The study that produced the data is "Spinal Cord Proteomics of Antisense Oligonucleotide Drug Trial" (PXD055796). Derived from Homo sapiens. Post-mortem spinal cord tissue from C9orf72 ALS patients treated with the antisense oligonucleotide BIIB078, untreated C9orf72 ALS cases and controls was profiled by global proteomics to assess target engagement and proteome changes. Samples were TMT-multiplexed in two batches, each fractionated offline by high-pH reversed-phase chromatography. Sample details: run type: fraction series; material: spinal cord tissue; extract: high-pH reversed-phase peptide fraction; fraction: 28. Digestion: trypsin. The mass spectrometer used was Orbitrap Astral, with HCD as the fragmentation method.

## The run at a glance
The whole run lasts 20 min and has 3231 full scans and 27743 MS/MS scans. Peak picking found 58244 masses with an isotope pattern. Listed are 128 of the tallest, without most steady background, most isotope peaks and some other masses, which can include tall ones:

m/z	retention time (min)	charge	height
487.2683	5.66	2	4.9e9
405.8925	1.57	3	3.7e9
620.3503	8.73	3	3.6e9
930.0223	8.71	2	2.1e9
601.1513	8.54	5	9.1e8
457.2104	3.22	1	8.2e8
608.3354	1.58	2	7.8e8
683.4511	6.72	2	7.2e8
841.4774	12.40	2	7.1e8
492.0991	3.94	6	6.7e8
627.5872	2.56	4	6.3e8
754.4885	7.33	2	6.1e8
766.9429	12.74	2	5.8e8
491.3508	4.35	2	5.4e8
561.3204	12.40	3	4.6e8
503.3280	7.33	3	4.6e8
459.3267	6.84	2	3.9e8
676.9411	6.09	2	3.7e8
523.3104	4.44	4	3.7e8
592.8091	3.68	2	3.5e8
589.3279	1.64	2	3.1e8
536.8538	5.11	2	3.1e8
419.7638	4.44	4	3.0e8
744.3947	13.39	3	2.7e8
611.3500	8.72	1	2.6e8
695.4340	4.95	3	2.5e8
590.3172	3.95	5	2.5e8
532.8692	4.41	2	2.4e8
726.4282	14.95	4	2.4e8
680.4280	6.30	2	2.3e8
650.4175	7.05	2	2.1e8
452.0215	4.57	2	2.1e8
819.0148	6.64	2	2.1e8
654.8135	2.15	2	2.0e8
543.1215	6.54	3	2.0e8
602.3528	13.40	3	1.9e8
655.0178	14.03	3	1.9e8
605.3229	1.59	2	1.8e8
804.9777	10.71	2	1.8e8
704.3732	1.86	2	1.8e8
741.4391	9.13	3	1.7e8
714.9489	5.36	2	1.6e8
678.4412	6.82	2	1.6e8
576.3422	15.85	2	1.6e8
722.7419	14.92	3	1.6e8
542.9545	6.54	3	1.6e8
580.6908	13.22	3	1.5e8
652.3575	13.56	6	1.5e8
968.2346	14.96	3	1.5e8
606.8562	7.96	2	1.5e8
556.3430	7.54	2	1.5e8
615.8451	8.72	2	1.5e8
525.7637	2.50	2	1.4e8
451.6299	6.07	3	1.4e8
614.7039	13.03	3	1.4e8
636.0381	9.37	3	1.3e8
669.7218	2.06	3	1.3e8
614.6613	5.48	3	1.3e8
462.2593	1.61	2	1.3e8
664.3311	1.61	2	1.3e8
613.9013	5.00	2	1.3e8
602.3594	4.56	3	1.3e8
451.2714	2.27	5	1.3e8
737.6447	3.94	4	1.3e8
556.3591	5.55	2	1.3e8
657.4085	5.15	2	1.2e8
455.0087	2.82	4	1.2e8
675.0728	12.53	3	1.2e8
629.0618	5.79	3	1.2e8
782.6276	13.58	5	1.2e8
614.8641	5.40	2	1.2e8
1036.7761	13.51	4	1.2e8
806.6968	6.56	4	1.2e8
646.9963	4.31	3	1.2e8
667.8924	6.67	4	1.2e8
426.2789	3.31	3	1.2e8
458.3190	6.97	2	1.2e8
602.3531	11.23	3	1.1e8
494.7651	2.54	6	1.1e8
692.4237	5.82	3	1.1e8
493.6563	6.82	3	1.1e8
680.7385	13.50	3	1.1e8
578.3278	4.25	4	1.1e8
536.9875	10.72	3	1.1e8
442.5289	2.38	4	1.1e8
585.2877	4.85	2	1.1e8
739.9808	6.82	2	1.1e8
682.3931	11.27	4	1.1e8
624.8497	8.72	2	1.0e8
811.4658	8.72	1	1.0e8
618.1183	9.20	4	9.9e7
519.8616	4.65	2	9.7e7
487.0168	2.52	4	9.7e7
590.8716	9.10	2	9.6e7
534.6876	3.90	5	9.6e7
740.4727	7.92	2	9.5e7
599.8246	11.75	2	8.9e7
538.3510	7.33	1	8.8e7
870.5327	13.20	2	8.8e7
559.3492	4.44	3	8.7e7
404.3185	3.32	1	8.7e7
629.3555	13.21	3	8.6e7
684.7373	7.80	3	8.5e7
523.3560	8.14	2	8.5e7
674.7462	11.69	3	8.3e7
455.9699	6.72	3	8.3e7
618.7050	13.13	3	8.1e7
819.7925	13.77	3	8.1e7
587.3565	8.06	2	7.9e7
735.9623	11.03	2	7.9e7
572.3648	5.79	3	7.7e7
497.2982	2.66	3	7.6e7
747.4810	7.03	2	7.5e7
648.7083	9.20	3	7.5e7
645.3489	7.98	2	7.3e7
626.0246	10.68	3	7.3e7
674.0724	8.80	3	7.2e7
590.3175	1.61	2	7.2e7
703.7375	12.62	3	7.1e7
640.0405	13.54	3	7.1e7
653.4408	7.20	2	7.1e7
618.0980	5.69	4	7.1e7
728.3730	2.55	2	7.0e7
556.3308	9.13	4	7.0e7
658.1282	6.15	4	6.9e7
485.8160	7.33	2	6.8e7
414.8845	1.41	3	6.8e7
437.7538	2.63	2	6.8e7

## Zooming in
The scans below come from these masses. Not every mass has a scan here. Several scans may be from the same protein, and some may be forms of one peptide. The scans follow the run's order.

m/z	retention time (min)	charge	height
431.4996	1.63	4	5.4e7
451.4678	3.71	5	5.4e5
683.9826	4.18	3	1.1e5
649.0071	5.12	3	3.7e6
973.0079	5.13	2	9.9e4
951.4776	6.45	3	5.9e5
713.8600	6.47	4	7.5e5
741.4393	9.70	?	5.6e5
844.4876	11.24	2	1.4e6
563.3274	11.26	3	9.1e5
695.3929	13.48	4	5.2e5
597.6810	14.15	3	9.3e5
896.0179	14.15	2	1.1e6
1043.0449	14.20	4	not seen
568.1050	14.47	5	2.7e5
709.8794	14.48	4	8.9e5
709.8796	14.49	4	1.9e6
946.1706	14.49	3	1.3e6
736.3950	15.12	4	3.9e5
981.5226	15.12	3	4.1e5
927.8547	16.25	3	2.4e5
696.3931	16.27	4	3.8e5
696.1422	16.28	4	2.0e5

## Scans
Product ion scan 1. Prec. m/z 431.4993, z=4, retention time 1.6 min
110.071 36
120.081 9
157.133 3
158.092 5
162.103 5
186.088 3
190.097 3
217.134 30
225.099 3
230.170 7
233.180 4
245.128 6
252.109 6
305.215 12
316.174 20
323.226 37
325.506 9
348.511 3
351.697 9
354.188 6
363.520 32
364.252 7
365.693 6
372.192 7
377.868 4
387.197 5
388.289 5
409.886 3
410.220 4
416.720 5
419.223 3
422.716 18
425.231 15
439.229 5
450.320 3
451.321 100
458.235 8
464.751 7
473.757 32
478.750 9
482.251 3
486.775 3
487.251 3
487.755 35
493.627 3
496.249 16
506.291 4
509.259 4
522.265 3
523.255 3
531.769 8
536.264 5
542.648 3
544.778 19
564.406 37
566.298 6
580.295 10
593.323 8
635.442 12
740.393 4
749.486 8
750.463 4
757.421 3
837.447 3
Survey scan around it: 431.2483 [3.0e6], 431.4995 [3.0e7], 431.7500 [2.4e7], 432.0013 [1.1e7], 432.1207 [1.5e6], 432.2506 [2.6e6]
Peak assignments:
451.321 → y1
564.406 → y2
110.071 → imm H
487.755 → b6^2
544.778 → b7^2
305.215 → intact tag
635.442 → y3
580.295 → b8^2
120.081 → imm F
478.750 → b6-18^2
749.486 → y4
252.109 → int HN
536.264 → b7-17^2
158.092 → int NA-28
837.447 → b5
186.088 → int NA
225.099 → int SH
Best candidate: [TMTpro]-PFSNSHNALK[TMTpro], probability 0.99

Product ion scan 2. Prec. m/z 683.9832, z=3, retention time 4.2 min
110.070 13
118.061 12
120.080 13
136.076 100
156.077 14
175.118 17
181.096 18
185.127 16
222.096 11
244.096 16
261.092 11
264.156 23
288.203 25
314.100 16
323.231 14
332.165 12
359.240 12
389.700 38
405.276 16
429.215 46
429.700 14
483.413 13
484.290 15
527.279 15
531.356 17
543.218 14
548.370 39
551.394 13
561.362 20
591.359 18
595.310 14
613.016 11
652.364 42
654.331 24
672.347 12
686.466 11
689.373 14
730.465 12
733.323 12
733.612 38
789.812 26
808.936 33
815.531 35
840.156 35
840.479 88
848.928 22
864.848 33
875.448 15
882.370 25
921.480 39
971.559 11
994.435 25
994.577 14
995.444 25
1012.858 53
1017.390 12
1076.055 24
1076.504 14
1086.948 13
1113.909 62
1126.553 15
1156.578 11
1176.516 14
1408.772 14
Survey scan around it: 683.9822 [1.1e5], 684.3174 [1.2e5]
Peak assignments:
136.076 → imm Y
429.215 → y8-18^2
995.444 → b7-18 isotope
288.203 → y2
994.435 → b7-18
175.118 → y1
689.373 → y6
359.240 → y3
672.347 → y6-17
Best candidate: [TMTpro]-SSDSDESYGEGC[Carbamidomethyl]IALR, probability 0.90

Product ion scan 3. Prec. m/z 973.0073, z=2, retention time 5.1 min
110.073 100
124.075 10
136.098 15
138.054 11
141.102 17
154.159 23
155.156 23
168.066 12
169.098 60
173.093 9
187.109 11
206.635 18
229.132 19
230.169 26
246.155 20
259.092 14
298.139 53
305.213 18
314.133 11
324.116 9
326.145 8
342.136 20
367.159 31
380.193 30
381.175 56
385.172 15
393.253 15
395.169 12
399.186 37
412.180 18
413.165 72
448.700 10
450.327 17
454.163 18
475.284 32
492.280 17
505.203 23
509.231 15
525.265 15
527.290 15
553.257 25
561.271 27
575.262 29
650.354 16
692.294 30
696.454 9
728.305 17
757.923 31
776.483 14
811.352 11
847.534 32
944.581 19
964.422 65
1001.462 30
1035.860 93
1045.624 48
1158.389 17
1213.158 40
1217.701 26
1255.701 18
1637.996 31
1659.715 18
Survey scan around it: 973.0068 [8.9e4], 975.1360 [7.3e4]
Peak assignments:
413.165 → b4-18
1045.624 → y7
847.534 → y5
757.923 → y12^2
1217.701 → y9
342.136 → b3-18
944.581 → y6
305.213 → intact tag
728.305 → b7
259.092 → b2
776.483 → y4
811.352 → b8-18
Best candidate: [Acetyl]-SETAPAETATPAPVEK[TMTpro], probability 0.90

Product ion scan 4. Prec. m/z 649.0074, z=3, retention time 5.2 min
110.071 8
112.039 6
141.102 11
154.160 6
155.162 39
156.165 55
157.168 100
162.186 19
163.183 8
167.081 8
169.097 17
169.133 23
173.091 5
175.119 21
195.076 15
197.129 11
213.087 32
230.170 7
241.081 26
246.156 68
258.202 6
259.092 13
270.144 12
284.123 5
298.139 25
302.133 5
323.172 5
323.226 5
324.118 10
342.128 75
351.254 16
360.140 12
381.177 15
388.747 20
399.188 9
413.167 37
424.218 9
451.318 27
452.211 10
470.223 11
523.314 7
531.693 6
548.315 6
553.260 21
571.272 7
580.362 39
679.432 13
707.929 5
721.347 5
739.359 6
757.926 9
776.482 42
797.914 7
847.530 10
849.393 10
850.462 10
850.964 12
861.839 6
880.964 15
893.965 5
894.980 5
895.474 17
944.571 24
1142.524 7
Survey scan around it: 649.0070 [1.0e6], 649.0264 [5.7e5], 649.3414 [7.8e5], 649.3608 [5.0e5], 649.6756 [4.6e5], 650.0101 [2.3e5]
The same neutral mass as scan 3, at another charge and at about the same time. Shared peaks include that scan's b2, y4, y5, y6 and y12^2.
Peak assignments:
342.128 → b3-18
776.482 → y4
580.362 → y2
413.167 → b4-18
451.318 → y1
241.081 → b2-18
298.139 → int PAE
944.571 → y6
388.747 → y4^2
259.092 → b2
679.432 → y3
360.140 → b3
270.144 → int TAP
470.223 → int PAETA
847.530 → y5
757.926 → y12^2
399.188 → int ETAP
523.314 → y7^2
571.272 → int PAETAT
284.123 → int ETA-18
302.133 → int ETA
Best candidate: [Acetyl]-SETAPAETATPAPVEK[TMTpro], probability 0.99

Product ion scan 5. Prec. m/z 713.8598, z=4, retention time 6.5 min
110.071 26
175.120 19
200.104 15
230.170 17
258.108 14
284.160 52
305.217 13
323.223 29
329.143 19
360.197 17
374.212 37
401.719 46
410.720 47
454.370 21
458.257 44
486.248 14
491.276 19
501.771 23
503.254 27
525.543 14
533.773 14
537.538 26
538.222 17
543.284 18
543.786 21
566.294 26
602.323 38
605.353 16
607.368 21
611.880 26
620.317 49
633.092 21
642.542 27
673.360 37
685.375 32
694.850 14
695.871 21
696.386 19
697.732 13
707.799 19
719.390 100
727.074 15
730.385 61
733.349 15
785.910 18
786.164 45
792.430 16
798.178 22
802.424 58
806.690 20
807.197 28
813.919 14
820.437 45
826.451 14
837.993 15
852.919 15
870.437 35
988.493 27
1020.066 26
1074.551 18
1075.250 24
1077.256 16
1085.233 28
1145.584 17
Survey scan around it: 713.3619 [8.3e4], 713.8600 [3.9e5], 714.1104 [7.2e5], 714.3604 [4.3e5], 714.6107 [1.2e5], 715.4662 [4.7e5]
Peak assignments:
719.390 → b4
730.385 → y8
802.424 → b5-18
620.317 → b3
820.437 → b5
602.323 → y6
673.360 → y7
374.212 → y4
503.254 → y5
175.120 → y1
329.143 → int GAAE
491.276 → b2
200.104 → int AGA
258.108 → int EAG
Best candidate: [TMTpro]-ADEVTLSEAGSTAGAAETRGAVEGAAR at M+1, probability 0.90

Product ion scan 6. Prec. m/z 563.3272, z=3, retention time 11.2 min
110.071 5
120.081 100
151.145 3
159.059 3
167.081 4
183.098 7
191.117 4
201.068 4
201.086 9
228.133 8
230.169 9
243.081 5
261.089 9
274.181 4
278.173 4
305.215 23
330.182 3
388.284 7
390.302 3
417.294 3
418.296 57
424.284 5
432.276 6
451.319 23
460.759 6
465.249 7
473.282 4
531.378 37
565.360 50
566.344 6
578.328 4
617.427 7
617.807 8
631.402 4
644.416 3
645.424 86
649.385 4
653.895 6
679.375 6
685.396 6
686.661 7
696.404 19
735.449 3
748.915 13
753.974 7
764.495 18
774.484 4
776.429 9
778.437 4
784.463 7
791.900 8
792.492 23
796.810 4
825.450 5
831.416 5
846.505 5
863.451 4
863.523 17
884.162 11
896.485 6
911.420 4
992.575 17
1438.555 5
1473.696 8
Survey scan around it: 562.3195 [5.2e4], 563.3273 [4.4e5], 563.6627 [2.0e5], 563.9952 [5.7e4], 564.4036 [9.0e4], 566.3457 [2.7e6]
Peak assignments:
120.081 → imm F
645.424 → b3
418.296 → b1
565.360 → y2
531.378 → b2
792.492 → b4
451.319 → y1
305.215 → intact tag
696.404 → y3
764.495 → a4
863.523 → b5
992.575 → b6
261.089 → int EM
201.086 → int AE
228.133 → int LN
617.427 → a3
679.375 → y3-17
896.485 → y5
243.081 → int EM-18
846.505 → b5-17
825.450 → y4
774.484 → b4-18
390.302 → a1
Best candidate: [TMTpro]-LLNFAEMNK[TMTpro], probability 0.99

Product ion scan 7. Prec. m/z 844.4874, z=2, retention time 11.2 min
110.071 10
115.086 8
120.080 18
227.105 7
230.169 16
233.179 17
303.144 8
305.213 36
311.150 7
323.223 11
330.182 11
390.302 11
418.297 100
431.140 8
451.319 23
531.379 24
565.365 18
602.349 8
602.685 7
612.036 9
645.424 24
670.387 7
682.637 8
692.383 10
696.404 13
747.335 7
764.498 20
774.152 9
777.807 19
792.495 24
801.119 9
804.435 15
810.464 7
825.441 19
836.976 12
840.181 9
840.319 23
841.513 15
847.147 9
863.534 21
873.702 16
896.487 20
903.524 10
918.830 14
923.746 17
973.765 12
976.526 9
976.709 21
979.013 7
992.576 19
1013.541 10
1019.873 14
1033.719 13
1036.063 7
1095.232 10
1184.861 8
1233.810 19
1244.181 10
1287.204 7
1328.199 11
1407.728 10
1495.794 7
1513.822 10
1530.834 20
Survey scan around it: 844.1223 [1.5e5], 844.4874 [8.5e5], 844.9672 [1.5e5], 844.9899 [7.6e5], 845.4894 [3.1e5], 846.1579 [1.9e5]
Same neutral mass as scan 6, in a different charge state and at about the same time. Recurring here: scan 6's b4, b5, b6, y1, y2, y3, y4 and y5.
Peak assignments:
418.297 → b1
305.213 → intact tag
531.379 → b2
792.495 → b4
645.424 → b3
451.319 → y1
863.534 → b5
896.487 → y5
764.498 → a4
992.576 → b6
825.441 → y4
120.080 → imm F
565.365 → y2
696.404 → y3
390.302 → a1
Best candidate: [TMTpro]-LLNFAEMNK[TMTpro], probability 0.99

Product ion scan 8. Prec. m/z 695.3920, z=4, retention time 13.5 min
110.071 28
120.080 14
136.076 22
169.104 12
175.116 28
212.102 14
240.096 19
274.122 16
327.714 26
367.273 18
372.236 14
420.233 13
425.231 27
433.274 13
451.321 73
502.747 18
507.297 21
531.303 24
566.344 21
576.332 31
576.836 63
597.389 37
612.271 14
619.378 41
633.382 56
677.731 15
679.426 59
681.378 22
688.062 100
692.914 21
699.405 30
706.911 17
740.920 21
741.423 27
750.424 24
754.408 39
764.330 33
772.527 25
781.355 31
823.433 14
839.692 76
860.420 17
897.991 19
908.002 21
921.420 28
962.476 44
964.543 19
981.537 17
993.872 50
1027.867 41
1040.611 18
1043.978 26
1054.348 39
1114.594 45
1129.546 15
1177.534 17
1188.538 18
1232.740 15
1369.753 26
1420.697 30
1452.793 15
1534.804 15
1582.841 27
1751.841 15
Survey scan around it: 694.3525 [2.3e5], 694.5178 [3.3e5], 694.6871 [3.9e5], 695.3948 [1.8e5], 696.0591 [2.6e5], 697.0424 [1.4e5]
Peak assignments:
451.321 → y1
576.836 → b8^2
679.426 → y3
633.382 → b9^2
110.071 → imm H
741.423 → b11-18^2
772.527 → b5
750.424 → b11^2
566.344 → y2
897.991 → b14-17^2
706.911 → b10^2
120.080 → imm F
420.233 → y4^2
Best candidate: [TMTpro]-AVLALHQDLFSLAQQC[Carbamidomethyl]IDK[TMTpro], probability 0.99

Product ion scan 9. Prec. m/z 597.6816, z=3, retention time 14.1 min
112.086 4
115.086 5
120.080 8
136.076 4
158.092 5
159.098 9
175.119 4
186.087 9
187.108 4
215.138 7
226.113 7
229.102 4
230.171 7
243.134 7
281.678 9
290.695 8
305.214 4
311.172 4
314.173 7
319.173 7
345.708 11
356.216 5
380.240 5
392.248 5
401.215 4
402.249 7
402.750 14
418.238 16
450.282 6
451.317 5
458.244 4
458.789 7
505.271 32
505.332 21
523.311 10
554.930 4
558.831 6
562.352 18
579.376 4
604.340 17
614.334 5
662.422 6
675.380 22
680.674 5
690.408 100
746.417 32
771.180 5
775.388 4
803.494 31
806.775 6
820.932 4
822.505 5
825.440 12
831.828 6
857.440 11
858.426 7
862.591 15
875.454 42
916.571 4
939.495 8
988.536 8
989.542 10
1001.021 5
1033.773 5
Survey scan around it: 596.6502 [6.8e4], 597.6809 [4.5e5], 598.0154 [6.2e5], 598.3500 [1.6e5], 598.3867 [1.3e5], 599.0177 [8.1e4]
Peak assignments:
690.408 → b4
875.454 → y9
746.417 → y8
505.271 → y5
803.494 → b5
675.380 → y7
505.332 → b2
562.352 → b3
604.340 → y6
418.238 → y4
857.440 → y9-18
989.542 → y10 isotope
186.087 → int GQ
988.536 → y10
243.134 → int LE
858.426 → y9-17
319.173 → y3
314.173 → int LEA
215.138 → int LE-28
158.092 → y1-17
356.216 → int ILE
392.248 → b1
175.119 → y1
401.215 → y4-17
187.108 → int VS
112.086 → imm R-17
305.214 → intact tag
916.571 → b6
Best candidate: [TMTpro]-SLGQILEAAVSVGSR, probability 0.99

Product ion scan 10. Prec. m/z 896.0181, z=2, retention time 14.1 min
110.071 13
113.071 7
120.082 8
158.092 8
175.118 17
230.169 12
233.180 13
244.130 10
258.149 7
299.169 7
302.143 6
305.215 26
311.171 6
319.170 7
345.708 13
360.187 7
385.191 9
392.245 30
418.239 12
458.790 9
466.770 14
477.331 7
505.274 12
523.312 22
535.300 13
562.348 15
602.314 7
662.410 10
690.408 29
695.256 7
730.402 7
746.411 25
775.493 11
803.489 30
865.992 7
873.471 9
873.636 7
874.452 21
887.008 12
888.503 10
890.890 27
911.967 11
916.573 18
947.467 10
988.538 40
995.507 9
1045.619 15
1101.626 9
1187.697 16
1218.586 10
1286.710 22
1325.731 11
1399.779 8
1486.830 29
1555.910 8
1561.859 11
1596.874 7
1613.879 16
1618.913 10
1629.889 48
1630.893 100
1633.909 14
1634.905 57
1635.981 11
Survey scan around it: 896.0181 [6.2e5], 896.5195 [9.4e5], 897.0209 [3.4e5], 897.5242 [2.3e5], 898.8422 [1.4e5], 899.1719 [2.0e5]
The same neutral mass as scan 9, in a different charge state and at about the same time. Recurring here: that scan's b5, b6, y1, y3, y4, y5, y8 and y10.
Peak assignments:
988.538 → y10
392.245 → b1
803.489 → b5
690.408 → b4
305.215 → intact tag
746.411 → y8
1286.710 → y13
916.573 → b6
175.118 → y1
1187.697 → b9
562.348 → b3
1045.619 → b7
887.008 → p-18^2
418.239 → y4
505.274 → y5
775.493 → a5
244.130 → int SVG
662.410 → a4
1101.626 → y11
1399.779 → y14
158.092 → y1-17
319.170 → y3
299.169 → int LGQ
477.331 → a2
302.143 → y3-17
Best candidate: [TMTpro]-SLGQILEAAVSVGSR, probability 0.99

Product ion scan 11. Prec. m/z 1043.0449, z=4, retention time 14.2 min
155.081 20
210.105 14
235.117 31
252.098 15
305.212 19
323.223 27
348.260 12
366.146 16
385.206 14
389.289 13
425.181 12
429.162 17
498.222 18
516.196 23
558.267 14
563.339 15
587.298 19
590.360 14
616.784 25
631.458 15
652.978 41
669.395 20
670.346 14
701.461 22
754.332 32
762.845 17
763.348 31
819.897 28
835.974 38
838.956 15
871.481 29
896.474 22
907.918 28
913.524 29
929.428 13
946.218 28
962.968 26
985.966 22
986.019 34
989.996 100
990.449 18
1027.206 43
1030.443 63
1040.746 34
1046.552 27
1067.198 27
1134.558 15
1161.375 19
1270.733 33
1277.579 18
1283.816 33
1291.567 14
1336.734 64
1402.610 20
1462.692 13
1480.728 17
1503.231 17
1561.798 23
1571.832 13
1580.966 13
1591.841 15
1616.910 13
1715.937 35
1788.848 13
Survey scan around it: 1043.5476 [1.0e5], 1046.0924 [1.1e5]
Peak assignments:
754.332 → b9-18^2
763.348 → b9^2
819.897 → b10^2
701.461 → y3
990.449 → b5
1291.567 → b7
Best candidate: [TMTpro]-DYEFMWN[Deamidated]PHLGYILTC[Carbamidomethyl]PSNLGTGLRAGVHIK[TMTpro], probability 0.35

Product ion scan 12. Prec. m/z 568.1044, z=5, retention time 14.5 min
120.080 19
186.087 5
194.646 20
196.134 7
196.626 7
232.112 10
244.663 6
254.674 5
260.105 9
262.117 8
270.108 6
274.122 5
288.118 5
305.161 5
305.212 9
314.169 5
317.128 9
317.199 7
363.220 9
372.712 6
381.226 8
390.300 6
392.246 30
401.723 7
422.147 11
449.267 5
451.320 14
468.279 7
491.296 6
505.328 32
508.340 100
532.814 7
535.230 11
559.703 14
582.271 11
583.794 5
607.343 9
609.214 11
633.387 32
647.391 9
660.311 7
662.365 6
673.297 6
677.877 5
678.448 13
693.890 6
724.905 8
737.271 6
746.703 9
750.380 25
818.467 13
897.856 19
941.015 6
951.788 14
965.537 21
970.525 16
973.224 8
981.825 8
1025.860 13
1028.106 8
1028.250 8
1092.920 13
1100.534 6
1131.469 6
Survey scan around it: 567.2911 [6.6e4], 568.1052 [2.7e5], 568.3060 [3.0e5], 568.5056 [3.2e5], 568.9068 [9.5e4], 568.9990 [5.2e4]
Peak assignments:
508.340 → y2
505.328 → b2
633.387 → b3
392.246 → b1
965.537 → b6
120.080 → imm F
451.320 → y1
678.448 → y4
818.467 → b5
535.230 → int C[Carbamidomethyl]FNI
422.147 → int C[Carbamidomethyl]FN
305.212 → intact tag
317.128 → int C[Carbamidomethyl]VG
532.814 → y8^2
270.108 → int GET-18
288.118 → int GET
254.674 → y2^2
Best candidate: [TMTpro]-SIQQGFC[Carbamidomethyl]FNILC[Carbamidomethyl]VGETGIGK[TMTpro], probability 0.90

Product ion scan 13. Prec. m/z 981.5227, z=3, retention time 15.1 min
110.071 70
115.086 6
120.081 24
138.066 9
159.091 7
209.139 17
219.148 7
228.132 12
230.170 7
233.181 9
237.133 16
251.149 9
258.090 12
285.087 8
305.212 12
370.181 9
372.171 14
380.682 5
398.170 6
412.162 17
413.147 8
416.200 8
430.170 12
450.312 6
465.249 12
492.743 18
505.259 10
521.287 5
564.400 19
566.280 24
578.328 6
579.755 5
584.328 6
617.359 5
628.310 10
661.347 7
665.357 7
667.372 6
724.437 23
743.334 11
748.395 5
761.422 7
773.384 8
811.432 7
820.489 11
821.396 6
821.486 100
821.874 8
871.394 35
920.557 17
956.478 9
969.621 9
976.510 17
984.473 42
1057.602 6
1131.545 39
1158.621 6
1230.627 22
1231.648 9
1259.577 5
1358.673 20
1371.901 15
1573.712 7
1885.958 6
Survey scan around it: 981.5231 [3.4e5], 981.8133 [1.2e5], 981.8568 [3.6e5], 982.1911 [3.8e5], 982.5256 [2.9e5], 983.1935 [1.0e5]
Peak assignments:
821.486 → y4
110.071 → imm H
984.473 → b5
1131.545 → b6
871.394 → b4
120.081 → imm F
724.437 → y3
1230.627 → b7
1358.673 → b8
564.400 → y2
920.557 → y5
209.139 → int HV-28
237.133 → int HV
305.212 → intact tag
430.170 → int QWD
258.090 → int PC[Carbamidomethyl]
465.249 → b1
228.132 → int VQ
743.334 → b3
628.310 → b2
956.478 → a5
251.149 → int LH
159.091 → imm W
1885.958 → b12
1057.602 → y6
Best candidate: [TMTpro]-C[Carbamidomethyl]YDQLFVQWDLLHVPC[Carbamidomethyl]LK[TMTpro], probability 0.99

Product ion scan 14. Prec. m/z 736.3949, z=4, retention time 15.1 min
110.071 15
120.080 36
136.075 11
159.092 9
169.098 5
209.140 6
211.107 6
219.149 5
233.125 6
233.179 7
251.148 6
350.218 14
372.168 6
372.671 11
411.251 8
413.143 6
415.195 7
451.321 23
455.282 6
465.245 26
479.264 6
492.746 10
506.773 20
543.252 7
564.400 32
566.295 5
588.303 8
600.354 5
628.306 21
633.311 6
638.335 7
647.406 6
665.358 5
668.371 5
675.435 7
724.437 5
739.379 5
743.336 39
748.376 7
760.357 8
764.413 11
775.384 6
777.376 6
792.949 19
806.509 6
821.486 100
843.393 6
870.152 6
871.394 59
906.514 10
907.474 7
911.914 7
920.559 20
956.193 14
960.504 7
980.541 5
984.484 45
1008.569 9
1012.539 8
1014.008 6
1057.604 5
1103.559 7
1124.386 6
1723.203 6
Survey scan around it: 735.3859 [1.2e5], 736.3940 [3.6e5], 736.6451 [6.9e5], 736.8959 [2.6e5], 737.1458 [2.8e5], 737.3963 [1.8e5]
The same neutral mass as scan 13, in a different charge state and at about the same time. The peaks in common include scan 13's b3, b4, b5, y2, y3, y4, y5 and y6.
Peak assignments:
821.486 → y4
871.394 → b4
984.484 → b5
743.336 → b3
120.080 → imm F
564.400 → y2
465.245 → b1
451.321 → y1
628.306 → b2
920.559 → y5
792.949 → y10^2
110.071 → imm H
350.218 → int LHV
136.075 → imm Y
906.514 → y12^2
159.092 → imm W
411.251 → y4^2
415.195 → int WDL
843.393 → a4
479.264 → int DLLH
1057.604 → y6
724.437 → y3
Best candidate: [TMTpro]-C[Carbamidomethyl]YDQLFVQWDLLHVPC[Carbamidomethyl]LK[TMTpro], probability 0.99

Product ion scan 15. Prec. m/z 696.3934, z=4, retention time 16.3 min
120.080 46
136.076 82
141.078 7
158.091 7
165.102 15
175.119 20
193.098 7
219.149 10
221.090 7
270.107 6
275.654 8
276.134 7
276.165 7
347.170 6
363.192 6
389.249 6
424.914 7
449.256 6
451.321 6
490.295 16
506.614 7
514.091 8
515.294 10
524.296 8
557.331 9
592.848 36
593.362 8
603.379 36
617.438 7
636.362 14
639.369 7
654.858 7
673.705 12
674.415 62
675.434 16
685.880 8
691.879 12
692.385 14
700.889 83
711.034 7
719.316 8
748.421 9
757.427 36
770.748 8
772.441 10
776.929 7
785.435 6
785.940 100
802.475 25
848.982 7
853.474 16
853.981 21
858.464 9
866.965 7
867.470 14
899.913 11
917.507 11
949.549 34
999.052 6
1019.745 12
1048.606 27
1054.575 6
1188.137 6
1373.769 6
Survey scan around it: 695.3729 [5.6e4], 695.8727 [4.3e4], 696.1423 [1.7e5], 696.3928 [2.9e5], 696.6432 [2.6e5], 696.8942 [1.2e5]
Peak assignments:
785.940 → b12^2
700.889 → b10^2
136.076 → imm Y
674.415 → y6
120.080 → imm F
757.427 → b11^2
603.379 → y5
592.848 → b8^2
949.549 → y8
1048.606 → y9
802.475 → y7
175.119 → y1
490.295 → y4
636.362 → b9^2
867.470 → b13^2
691.879 → p-17^4
858.464 → b13-18^2
748.421 → b11-18^2
557.331 → b7^2
776.929 → b12-18^2
193.098 → int GY-28
221.090 → int GY
158.091 → y1-17
276.165 → y2
276.134 → int FQ
449.256 → b5-18^2
389.249 → y3
1054.575 → b16^2
347.170 → int FQA
1188.137 → b19-18^2
Best candidate: [TMTpro]-LRDPEVVASELGYVFQAITLTR at M+1, probability 0.99

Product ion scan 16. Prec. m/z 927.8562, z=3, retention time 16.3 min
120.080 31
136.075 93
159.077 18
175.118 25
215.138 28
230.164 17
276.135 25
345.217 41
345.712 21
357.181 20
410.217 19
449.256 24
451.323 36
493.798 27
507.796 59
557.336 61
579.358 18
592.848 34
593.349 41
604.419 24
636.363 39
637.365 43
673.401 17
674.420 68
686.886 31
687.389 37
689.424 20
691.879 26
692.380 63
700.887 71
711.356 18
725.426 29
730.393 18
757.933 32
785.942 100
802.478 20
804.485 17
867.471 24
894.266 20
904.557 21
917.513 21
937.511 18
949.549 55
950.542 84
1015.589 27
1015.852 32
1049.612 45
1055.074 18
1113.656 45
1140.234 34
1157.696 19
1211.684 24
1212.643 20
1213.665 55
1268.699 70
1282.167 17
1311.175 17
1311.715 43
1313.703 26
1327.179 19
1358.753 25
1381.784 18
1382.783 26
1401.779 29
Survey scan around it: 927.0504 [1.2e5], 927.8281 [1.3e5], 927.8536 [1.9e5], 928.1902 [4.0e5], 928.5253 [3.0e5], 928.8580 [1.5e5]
Peak assignments:
785.942 → b12^2
136.075 → imm Y
700.887 → b10^2
1268.699 → y11
674.420 → y6
692.380 → b10-17^2
557.336 → b7^2
507.796 → b6^2
949.549 → y8
1113.656 → b7
345.217 → b3^2
593.349 → b8^2 isotope
636.363 → b9^2
592.848 → b8^2
120.080 → imm F
215.138 → int IT
691.879 → b10-18^2
1382.783 → y12 isotope
175.118 → y1
276.135 → int FQ
449.256 → b5-18^2
1211.684 → y10
867.471 → b13^2
689.424 → b3
802.478 → y7
159.077 → int AS
1381.784 → y12
Best candidate: [TMTpro]-LRDPEVVASELGYVFQAITLTR, probability 0.99

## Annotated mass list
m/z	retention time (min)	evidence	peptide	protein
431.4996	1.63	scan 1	[TMTpro]-PFSNSHNALK[TMTpro]	CKB
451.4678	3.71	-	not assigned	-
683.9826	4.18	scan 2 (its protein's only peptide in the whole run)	[TMTpro]-SSDSDESYGEGC[Carbamidomethyl]IALR	INPP5D (rests on one peptide)
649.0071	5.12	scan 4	[Acetyl]-SETAPAETATPAPVEK[TMTpro]	H1-5
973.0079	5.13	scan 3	[Acetyl]-SETAPAETATPAPVEK[TMTpro]	H1-5
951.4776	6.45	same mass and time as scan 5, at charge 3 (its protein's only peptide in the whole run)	[TMTpro]-ADEVTLSEAGSTAGAAETRGAVEGAAR at M+1	PALM (rests on one peptide)
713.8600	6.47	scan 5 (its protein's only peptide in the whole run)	[TMTpro]-ADEVTLSEAGSTAGAAETRGAVEGAAR at M+1	PALM (rests on one peptide)
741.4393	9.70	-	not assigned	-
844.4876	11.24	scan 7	[TMTpro]-LLNFAEMNK[TMTpro]	VPS35
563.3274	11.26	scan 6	[TMTpro]-LLNFAEMNK[TMTpro]	VPS35
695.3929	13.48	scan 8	[TMTpro]-AVLALHQDLFSLAQQC[Carbamidomethyl]IDK[TMTpro]	MTOR
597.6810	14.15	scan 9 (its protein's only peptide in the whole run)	[TMTpro]-SLGQILEAAVSVGSR	MROH1 (rests on one peptide)
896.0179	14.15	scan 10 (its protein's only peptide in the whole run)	[TMTpro]-SLGQILEAAVSVGSR	MROH1 (rests on one peptide)
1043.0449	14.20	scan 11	[TMTpro]-DYEFMWN[Deamidated]PHLGYILTC[Carbamidomethyl]PSNLGTGLRAGVHIK[TMTpro] (only a guess)	CKB, if the peptide is right
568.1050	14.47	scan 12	[TMTpro]-SIQQGFC[Carbamidomethyl]FNILC[Carbamidomethyl]VGETGIGK[TMTpro]	SEPTIN10
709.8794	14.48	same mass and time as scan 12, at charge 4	[TMTpro]-SIQQGFC[Carbamidomethyl]FNILC[Carbamidomethyl]VGETGIGK[TMTpro]	SEPTIN10
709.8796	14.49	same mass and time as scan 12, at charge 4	[TMTpro]-SIQQGFC[Carbamidomethyl]FNILC[Carbamidomethyl]VGETGIGK[TMTpro]	SEPTIN10
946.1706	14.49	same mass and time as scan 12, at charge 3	[TMTpro]-SIQQGFC[Carbamidomethyl]FNILC[Carbamidomethyl]VGETGIGK[TMTpro]	SEPTIN10
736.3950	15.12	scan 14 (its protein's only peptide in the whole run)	[TMTpro]-C[Carbamidomethyl]YDQLFVQWDLLHVPC[Carbamidomethyl]LK[TMTpro]	MPDU1 (rests on one peptide)
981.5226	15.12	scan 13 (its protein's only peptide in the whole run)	[TMTpro]-C[Carbamidomethyl]YDQLFVQWDLLHVPC[Carbamidomethyl]LK[TMTpro]	MPDU1 (rests on one peptide)
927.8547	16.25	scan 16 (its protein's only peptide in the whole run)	[TMTpro]-LRDPEVVASELGYVFQAITLTR	UROD (rests on one peptide)
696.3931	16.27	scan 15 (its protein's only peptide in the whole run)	[TMTpro]-LRDPEVVASELGYVFQAITLTR at M+1	UROD (rests on one peptide)
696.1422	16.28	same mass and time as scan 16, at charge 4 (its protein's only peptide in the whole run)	[TMTpro]-LRDPEVVASELGYVFQAITLTR	UROD (rests on one peptide)